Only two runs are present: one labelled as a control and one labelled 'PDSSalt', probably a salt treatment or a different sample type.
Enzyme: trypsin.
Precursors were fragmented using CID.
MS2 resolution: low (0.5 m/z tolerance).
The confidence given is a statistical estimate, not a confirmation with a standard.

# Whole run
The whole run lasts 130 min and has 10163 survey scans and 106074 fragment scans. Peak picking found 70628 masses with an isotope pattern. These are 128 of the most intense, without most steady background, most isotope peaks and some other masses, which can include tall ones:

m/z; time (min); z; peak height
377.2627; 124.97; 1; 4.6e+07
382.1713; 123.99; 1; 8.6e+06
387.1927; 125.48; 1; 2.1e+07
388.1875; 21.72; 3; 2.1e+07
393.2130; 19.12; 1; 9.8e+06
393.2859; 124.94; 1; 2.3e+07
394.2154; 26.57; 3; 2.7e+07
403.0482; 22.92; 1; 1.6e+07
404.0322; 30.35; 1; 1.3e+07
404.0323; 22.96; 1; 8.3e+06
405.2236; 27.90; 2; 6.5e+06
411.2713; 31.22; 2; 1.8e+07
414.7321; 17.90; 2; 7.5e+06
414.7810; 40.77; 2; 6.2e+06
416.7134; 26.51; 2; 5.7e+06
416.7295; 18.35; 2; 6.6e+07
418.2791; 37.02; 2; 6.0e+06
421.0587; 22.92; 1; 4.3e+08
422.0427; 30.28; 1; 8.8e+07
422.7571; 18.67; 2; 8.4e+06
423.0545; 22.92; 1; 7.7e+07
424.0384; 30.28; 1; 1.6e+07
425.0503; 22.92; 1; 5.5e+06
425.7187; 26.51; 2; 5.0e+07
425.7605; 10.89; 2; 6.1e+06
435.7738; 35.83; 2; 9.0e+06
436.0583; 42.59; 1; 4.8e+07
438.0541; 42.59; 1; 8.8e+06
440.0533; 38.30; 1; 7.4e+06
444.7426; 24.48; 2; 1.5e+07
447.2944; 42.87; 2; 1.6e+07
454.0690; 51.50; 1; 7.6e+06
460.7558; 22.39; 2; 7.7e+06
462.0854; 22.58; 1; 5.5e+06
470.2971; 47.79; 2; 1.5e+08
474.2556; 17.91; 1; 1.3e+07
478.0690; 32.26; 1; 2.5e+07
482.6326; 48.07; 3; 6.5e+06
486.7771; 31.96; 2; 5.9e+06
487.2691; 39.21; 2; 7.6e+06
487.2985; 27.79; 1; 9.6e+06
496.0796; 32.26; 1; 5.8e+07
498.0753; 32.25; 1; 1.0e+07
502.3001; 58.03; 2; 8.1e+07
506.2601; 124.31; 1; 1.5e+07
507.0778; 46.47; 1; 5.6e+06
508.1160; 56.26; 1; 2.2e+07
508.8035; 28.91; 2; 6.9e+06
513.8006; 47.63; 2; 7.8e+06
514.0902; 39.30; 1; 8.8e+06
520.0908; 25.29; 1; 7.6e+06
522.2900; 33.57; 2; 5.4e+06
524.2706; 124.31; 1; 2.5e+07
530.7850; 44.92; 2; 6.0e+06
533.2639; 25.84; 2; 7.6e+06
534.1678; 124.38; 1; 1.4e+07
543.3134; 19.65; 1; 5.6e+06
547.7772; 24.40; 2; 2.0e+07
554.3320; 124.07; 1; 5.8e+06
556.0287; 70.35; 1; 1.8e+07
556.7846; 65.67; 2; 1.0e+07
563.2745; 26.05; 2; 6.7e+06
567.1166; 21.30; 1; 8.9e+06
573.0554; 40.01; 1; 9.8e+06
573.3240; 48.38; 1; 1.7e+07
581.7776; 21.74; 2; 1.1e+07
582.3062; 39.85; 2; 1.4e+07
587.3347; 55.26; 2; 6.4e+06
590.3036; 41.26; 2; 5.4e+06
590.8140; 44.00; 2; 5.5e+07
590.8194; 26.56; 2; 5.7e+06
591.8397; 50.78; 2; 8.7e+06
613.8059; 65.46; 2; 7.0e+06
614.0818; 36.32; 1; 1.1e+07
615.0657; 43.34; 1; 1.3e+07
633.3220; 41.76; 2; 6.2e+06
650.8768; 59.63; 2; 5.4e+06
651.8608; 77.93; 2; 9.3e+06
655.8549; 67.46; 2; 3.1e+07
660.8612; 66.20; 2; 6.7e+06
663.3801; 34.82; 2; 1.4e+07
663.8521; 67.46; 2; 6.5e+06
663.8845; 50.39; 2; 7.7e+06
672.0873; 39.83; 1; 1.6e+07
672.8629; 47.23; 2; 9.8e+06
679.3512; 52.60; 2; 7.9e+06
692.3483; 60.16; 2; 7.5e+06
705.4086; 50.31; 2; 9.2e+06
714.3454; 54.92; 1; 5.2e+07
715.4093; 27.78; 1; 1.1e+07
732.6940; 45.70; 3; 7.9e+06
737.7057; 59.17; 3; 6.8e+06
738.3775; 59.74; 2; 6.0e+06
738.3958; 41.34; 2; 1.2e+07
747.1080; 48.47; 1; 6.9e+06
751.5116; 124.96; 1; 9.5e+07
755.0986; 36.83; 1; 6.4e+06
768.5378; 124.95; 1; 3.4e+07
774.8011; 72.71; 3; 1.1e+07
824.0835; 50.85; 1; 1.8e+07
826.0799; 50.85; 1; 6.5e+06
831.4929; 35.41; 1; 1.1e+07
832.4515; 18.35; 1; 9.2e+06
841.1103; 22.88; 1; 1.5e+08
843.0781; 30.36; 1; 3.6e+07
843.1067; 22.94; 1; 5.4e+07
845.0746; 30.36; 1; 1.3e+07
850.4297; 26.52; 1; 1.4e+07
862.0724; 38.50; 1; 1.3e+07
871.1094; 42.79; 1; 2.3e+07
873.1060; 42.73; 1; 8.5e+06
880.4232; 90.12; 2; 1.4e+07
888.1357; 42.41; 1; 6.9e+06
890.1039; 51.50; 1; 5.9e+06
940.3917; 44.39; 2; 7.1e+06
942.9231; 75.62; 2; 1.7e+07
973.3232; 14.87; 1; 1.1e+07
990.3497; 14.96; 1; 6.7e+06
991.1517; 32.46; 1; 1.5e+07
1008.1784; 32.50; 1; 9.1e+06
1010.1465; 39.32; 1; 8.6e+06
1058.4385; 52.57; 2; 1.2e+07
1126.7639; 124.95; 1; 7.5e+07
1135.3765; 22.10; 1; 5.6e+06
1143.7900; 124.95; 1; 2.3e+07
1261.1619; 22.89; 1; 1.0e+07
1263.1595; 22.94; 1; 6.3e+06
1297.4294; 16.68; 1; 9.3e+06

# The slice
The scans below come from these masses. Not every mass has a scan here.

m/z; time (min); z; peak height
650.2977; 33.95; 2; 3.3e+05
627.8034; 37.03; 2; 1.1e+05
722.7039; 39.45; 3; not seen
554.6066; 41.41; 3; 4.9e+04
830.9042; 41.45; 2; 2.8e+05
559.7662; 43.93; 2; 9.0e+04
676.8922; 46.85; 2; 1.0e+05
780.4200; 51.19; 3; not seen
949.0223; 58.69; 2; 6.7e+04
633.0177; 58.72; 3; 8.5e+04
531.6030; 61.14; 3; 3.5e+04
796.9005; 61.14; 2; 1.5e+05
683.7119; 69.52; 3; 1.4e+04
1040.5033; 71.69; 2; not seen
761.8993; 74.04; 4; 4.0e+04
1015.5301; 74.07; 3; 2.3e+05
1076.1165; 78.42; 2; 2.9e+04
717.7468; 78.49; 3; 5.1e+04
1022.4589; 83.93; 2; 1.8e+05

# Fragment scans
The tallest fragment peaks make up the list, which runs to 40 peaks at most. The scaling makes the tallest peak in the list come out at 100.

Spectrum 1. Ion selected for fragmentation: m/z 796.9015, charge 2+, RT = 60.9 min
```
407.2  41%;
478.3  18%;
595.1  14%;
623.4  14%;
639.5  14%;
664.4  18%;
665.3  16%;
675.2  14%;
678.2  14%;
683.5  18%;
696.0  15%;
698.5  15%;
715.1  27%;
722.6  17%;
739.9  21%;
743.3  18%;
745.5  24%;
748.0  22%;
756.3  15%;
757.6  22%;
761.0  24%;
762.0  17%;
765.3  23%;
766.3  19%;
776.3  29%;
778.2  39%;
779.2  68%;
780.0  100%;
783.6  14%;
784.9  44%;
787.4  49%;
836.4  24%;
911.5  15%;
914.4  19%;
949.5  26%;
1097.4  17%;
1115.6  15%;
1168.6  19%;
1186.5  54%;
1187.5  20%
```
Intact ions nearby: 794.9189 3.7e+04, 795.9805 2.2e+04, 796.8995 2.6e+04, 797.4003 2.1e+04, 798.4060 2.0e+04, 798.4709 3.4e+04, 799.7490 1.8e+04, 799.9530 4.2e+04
Proposed peptide: TVEQWLATDAAPYK - 0.90
Assignments: 407.2 -> y3; 478.3 -> y4; 664.4 -> y6; 765.3 -> y7; 787.4 -> precursor-18^2; 836.4 -> y8; 949.5 -> y9; 1097.4 -> b10-18; 1115.6 -> b10; 1168.6 -> b11-18; 1186.5 -> b11; 1187.5 -> b11 iso1

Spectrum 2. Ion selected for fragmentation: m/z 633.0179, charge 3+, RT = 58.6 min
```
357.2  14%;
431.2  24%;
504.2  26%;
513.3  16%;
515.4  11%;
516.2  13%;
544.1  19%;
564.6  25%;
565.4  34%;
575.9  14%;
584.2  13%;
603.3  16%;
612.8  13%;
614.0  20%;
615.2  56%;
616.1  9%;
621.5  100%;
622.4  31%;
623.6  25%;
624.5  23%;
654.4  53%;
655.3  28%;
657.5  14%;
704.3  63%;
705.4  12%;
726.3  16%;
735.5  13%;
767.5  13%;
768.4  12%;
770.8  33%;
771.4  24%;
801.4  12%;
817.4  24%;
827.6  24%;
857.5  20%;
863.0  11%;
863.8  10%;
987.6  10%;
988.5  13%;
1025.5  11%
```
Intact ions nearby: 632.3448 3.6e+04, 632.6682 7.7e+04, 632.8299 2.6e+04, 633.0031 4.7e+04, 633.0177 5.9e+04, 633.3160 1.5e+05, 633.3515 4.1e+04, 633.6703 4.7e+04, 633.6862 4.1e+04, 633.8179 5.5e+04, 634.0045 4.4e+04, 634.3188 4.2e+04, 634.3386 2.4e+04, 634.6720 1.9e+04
Proposed peptide: LQAQSSLAEAGAVSGVALPK - 0.60
Assignments: 357.2 -> y3; 564.6 -> b12^2; 584.2 -> y6; 614.0 -> b13^2; 615.2 -> b6; 616.1 -> b6 iso1; 657.5 -> b14^2; 735.5 -> b16^2; 770.8 -> b17^2; 827.6 -> b18^2

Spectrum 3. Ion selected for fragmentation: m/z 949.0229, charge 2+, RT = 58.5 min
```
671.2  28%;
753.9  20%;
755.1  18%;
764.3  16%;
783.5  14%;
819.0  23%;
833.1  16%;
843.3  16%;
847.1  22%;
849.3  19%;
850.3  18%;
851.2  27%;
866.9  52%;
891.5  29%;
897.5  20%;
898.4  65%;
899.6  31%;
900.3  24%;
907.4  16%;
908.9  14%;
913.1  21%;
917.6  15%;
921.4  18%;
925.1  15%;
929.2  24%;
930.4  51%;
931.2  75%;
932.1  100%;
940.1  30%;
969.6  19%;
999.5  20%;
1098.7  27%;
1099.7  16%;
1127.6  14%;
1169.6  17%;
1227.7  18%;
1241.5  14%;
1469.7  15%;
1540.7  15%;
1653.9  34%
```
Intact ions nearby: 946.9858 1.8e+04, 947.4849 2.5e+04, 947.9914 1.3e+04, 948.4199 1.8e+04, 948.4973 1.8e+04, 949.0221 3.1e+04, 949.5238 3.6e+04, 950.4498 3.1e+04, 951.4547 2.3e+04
Proposed peptide: LQAQSSLAEAGAVSGVALPK - 0.90
Assignments: 898.4 -> y10; 899.6 -> y10 iso1; 940.1 -> precursor-18^2; 969.6 -> y11; 999.5 -> b10; 1098.7 -> y12; 1099.7 -> y12 iso1; 1127.6 -> b12; 1169.6 -> y13; 1469.7 -> b16; 1540.7 -> b17; 1653.9 -> b18

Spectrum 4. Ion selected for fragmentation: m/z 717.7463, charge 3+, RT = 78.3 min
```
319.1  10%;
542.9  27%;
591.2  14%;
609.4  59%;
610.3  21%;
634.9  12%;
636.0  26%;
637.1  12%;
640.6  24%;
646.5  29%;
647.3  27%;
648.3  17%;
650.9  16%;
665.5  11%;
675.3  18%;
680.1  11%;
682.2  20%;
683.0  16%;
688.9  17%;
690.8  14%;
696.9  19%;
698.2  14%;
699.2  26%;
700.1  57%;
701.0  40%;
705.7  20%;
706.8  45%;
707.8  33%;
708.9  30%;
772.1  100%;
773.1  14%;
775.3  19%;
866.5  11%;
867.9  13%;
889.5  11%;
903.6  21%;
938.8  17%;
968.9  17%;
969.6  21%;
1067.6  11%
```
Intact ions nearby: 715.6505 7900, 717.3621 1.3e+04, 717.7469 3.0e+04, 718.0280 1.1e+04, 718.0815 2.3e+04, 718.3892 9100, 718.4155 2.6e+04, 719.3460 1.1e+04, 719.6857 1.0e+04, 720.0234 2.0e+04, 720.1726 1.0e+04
Proposed peptide: LTPLAIELSEPVIQGGLTTAK - 0.90
Assignments: 319.1 -> y3; 542.9 -> y11^2; 591.2 -> b6-18; 609.4 -> b6; 610.3 -> b6 iso1; 647.3 -> y7; 650.9 -> y13^2; 680.1 -> b13-18^2; 688.9 -> b13^2; 772.1 -> y15^2; 775.3 -> y8; 866.5 -> b17^2; 968.9 -> y19^2; 1067.6 -> b10

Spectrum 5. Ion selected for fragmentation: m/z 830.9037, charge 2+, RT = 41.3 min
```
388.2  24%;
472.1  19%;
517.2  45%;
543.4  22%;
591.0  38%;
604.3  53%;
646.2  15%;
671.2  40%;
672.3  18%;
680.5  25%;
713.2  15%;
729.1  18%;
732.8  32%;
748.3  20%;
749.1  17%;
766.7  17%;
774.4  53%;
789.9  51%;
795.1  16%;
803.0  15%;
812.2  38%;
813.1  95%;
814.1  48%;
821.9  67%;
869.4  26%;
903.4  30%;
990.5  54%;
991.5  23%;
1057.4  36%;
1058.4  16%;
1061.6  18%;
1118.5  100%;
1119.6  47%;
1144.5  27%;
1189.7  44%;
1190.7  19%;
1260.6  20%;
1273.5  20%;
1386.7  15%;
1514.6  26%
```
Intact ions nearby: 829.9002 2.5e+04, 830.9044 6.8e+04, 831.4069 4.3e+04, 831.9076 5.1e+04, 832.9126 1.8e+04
Proposed peptide: AEEAAAGASEGLSEIQK - 0.99
Assignments: 388.2 -> y3; 472.1 -> b5; 517.2 -> y4; 543.4 -> b6; 604.3 -> y5; 671.2 -> b8; 672.3 -> b8 iso1; 774.4 -> y7; 821.9 -> precursor-18^2; 869.4 -> b10-18; 903.4 -> y8; 990.5 -> y9; 991.5 -> y9 iso1; 1057.4 -> b12; 1058.4 -> b12 iso1; 1061.6 -> y10; 1118.5 -> y11; 1119.6 -> y11 iso1; 1144.5 -> b13; 1189.7 -> y12; 1190.7 -> y12 iso1; 1260.6 -> y13; 1273.5 -> b14; 1386.7 -> b15; 1514.6 -> b16

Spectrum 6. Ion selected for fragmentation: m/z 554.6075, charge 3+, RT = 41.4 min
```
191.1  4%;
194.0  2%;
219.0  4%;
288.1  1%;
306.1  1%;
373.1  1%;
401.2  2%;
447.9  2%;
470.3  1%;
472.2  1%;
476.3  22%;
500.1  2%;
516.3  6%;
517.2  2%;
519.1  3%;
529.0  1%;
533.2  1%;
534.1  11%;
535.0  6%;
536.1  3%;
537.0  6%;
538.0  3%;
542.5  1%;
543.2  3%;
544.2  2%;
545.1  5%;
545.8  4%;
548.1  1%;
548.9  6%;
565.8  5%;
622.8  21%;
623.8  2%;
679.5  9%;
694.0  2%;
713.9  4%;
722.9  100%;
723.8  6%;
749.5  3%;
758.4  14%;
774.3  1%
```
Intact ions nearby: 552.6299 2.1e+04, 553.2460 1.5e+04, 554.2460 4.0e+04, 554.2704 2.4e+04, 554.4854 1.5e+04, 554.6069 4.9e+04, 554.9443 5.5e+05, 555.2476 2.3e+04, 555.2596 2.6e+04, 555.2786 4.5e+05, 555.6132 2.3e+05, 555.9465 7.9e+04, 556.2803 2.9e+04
Proposed peptide: AEEAAAGASEGLSEIQK selected as M+1 - 0.75
Assignments: 543.2 -> b6; 694.0 -> b15^2; 758.4 -> b9

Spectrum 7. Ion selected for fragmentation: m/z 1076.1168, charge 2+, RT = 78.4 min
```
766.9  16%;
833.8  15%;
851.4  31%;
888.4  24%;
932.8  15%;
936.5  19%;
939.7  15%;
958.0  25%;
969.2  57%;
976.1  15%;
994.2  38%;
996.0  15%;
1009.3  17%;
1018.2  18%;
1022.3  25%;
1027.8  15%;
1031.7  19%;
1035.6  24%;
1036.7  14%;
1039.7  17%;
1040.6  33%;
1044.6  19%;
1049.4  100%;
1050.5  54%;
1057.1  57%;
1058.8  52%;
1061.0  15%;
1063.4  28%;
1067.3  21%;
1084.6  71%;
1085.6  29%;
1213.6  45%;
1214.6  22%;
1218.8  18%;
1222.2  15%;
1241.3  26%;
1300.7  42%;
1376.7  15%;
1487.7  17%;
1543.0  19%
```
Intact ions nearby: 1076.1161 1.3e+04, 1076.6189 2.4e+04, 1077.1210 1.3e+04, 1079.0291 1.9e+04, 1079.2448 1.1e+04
Proposed peptide: LTPLAIELSEPVIQGGLTTAK - 0.90
Assignments: 851.4 -> b8; 888.4 -> y9; 969.2 -> y19^2; 1067.3 -> precursor-18^2; 1084.6 -> y11; 1085.6 -> y11 iso1; 1213.6 -> y12; 1214.6 -> y12 iso1; 1300.7 -> y13; 1376.7 -> b13; 1487.7 -> b14-17; 1543.0 -> y15

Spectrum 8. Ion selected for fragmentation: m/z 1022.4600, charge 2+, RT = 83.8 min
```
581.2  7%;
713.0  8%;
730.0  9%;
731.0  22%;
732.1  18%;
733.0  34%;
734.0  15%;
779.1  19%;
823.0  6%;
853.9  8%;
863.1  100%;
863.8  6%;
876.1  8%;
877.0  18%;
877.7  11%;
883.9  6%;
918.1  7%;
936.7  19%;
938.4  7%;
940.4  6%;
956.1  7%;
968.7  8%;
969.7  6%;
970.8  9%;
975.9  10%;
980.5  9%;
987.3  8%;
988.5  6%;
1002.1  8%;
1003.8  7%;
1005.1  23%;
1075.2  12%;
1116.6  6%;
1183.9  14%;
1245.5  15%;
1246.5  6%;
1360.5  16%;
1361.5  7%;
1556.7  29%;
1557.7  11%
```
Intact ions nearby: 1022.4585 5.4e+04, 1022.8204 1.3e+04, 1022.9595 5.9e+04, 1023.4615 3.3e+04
Proposed peptide: DGFPAPVDGLDSC[Carbamidomethyl]YDIFR - 0.90
Assignments: 779.1 -> y13^2; 853.9 -> y15-18^2; 863.1 -> y15^2; 936.7 -> y16^2; 956.1 -> y17-18^2; 1075.2 -> y8; 1245.5 -> y10; 1246.5 -> y10 iso1; 1360.5 -> y11; 1361.5 -> y11 iso1; 1556.7 -> y13; 1557.7 -> y13 iso1

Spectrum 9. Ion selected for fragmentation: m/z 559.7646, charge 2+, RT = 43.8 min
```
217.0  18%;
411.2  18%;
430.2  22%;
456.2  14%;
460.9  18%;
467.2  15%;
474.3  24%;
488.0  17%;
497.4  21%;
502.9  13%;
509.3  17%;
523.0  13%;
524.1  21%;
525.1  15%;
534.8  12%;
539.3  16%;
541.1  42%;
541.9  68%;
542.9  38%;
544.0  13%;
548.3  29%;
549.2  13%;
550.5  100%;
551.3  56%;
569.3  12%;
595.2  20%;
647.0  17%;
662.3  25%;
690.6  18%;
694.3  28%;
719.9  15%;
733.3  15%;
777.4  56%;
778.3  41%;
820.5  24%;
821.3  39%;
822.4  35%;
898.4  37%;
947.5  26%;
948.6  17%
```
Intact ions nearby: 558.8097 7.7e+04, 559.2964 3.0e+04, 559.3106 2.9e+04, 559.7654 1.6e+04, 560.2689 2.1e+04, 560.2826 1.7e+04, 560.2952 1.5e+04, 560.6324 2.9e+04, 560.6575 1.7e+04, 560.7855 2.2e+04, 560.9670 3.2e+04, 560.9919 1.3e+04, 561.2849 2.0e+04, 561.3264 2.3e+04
Proposed peptide: unknown

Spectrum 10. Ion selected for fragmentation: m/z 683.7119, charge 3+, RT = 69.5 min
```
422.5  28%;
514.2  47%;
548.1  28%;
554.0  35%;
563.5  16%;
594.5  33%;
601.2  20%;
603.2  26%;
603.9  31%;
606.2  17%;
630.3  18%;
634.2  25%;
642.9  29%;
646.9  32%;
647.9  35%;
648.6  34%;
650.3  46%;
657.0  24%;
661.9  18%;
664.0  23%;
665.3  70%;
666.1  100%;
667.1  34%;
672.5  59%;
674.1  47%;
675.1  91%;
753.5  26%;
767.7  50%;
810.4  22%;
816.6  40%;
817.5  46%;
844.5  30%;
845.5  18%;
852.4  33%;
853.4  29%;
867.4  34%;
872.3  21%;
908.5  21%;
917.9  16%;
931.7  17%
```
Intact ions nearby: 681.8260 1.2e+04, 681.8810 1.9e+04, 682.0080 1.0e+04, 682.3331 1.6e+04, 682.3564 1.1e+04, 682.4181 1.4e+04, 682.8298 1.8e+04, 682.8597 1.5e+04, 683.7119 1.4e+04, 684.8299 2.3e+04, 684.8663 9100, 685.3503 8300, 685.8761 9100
Proposed peptide: none found

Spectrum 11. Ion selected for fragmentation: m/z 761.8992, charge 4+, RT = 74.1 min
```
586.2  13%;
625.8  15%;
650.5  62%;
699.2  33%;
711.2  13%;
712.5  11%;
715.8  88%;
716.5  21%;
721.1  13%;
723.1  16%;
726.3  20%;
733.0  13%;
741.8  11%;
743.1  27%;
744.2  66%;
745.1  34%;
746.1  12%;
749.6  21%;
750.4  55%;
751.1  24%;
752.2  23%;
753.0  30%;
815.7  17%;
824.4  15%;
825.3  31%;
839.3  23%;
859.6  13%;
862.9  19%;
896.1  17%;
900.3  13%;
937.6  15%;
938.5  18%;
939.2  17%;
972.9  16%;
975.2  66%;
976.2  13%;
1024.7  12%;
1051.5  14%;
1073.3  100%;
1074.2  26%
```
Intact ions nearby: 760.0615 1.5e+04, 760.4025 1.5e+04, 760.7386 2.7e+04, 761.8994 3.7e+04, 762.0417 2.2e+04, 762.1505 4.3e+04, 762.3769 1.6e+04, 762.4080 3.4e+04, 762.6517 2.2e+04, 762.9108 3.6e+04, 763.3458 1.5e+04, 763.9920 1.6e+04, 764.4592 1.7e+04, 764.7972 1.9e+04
Proposed peptide: [Acetyl]-STEVAAADIPVPQVEVAADAAVDTPAAKPAK - 0.90
Assignments: 650.5 -> y20^3; 699.2 -> y15^2; 715.8 -> y22^3; 825.3 -> b16^2; 862.9 -> y18^2 or y27^3; 896.1 -> b18^2 or y28^3; 900.3 -> b9; 975.2 -> y20^2; 1024.7 -> y21^2 or b21^2; 1073.3 -> y22^2

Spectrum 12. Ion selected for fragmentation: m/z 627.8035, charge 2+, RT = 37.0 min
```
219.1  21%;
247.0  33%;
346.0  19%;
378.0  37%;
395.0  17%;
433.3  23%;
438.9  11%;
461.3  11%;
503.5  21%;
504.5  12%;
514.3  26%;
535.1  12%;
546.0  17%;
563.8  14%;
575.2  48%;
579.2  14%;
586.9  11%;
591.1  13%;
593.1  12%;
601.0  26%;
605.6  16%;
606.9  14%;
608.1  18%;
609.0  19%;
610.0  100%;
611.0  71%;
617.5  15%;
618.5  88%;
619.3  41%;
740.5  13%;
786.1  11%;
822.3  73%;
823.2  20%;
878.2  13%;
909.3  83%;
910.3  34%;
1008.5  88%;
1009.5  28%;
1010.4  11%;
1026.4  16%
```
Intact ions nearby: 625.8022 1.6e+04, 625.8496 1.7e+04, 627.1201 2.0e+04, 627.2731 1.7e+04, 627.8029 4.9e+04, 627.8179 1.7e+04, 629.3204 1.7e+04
Proposed peptide: VFVSPDYNEGK - 0.90
Assignments: 219.1 -> a2; 247.0 -> b2; 346.0 -> b3; 433.3 -> b4; 610.0 -> y5; 618.5 -> precursor-18^2; 822.3 -> y7; 823.2 -> y7 iso1; 909.3 -> y8; 910.3 -> y8 iso1; 1008.5 -> y9; 1009.5 -> y9 iso1

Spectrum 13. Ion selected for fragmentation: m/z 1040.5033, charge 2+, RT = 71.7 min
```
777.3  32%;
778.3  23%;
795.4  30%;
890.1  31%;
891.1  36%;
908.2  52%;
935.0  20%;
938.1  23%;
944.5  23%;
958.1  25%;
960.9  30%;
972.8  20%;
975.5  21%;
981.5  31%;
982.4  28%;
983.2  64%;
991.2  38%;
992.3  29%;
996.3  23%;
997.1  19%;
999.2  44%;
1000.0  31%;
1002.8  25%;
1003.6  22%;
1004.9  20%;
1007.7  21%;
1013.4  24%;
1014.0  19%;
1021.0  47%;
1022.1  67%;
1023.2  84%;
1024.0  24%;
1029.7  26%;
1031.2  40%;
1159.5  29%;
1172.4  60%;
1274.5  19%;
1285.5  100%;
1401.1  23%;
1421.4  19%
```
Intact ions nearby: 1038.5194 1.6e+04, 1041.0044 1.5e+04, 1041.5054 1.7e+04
Proposed peptide: YFQVGTVIEPASEFYSSR - 0.60
Assignments: 777.3 -> b7-18; 795.4 -> b7; 908.2 -> b8; 1031.2 -> precursor-18^2; 1172.4 -> y10; 1274.5 -> b12-18; 1285.5 -> y11; 1421.4 -> b13

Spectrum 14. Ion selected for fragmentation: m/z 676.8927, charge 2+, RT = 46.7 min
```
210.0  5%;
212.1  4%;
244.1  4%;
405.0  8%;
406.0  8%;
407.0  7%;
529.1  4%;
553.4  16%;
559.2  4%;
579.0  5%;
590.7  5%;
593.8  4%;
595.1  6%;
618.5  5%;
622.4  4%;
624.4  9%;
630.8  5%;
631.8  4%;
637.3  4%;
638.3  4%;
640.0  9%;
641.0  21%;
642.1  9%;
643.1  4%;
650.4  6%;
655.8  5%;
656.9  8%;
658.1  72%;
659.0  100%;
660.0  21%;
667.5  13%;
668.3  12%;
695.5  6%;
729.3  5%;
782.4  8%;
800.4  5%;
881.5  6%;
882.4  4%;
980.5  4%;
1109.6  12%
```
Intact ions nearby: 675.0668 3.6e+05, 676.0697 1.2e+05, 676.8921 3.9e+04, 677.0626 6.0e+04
Proposed peptide: TATVVGEAAPVLPK - 0.99
Assignments: 244.1 -> y2; 553.4 -> y5; 624.4 -> y6; 667.5 -> precursor-18^2; 695.5 -> y7; 729.3 -> b8; 782.4 -> b9-18; 800.4 -> b9; 881.5 -> y9; 882.4 -> y9 iso1; 980.5 -> y10; 1109.6 -> b12

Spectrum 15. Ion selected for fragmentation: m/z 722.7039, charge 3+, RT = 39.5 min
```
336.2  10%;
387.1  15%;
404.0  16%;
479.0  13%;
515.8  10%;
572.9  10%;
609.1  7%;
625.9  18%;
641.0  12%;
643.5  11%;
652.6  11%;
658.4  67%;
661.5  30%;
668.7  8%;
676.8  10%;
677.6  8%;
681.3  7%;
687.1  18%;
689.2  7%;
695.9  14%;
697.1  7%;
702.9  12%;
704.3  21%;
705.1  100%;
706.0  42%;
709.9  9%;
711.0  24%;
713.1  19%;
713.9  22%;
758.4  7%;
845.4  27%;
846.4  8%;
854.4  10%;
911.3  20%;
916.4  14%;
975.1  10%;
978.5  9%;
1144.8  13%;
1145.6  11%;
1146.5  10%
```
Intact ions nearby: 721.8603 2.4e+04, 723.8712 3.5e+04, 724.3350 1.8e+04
Proposed peptide: VMIHQPSGGASGQASDIAIQAK - 0.99
Assignments: 609.1 -> b5; 625.9 -> b13^2; 643.5 -> y6; 658.4 -> y14^2; 661.5 -> b14^2; 687.1 -> y15^2; 689.2 -> b6-17; 695.9 -> b15-18^2; 705.1 -> b15^2; 758.4 -> y7; 845.4 -> y8; 846.4 -> y8 iso1; 854.4 -> b18^2; 916.4 -> y9; 975.1 -> b20^2; 978.5 -> b10

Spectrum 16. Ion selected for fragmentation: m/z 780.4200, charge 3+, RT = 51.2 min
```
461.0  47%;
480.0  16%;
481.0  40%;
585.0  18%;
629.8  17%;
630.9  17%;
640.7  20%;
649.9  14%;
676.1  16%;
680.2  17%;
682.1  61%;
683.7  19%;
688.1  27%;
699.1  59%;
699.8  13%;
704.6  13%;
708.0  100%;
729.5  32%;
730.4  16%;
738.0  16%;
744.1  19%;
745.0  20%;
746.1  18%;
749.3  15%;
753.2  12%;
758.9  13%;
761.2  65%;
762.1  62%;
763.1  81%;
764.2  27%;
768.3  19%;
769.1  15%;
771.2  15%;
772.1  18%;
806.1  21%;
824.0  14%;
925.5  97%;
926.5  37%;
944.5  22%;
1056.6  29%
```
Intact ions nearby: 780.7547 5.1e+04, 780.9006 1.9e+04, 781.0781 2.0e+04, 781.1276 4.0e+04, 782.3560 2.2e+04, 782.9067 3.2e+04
Proposed peptide: QPLIHSQNAPATGVPVPTLDQR - 0.85
Assignments: 629.8 -> b12^2; 676.1 -> y13^2; 699.1 -> b14-18^2; 708.0 -> b14^2; 729.5 -> y6; 730.4 -> y6 iso1; 738.0 -> y21^3; 806.1 -> b16^2; 925.5 -> y8; 926.5 -> y8 iso1; 944.5 -> y18^2

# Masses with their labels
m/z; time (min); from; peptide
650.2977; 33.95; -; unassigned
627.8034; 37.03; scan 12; VFVSPDYNEGK
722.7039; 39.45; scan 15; VMIHQPSGGASGQASDIAIQAK
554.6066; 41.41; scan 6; AEEAAAGASEGLSEIQK selected as M+1 (uncertain)
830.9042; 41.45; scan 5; AEEAAAGASEGLSEIQK
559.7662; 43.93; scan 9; unassigned
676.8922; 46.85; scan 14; TATVVGEAAPVLPK
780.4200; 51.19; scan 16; QPLIHSQNAPATGVPVPTLDQR
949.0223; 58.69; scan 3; LQAQSSLAEAGAVSGVALPK
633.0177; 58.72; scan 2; LQAQSSLAEAGAVSGVALPK (uncertain)
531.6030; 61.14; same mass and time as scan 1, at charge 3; TVEQWLATDAAPYK
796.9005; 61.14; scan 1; TVEQWLATDAAPYK
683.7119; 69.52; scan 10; unassigned
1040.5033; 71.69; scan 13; YFQVGTVIEPASEFYSSR (uncertain)
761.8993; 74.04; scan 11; [Acetyl]-STEVAAADIPVPQVEVAADAAVDTPAAKPAK
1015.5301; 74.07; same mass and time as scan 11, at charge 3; [Acetyl]-STEVAAADIPVPQVEVAADAAVDTPAAKPAK
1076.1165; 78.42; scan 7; LTPLAIELSEPVIQGGLTTAK
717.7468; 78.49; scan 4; LTPLAIELSEPVIQGGLTTAK
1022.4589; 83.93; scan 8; DGFPAPVDGLDSC[Carbamidomethyl]YDIFR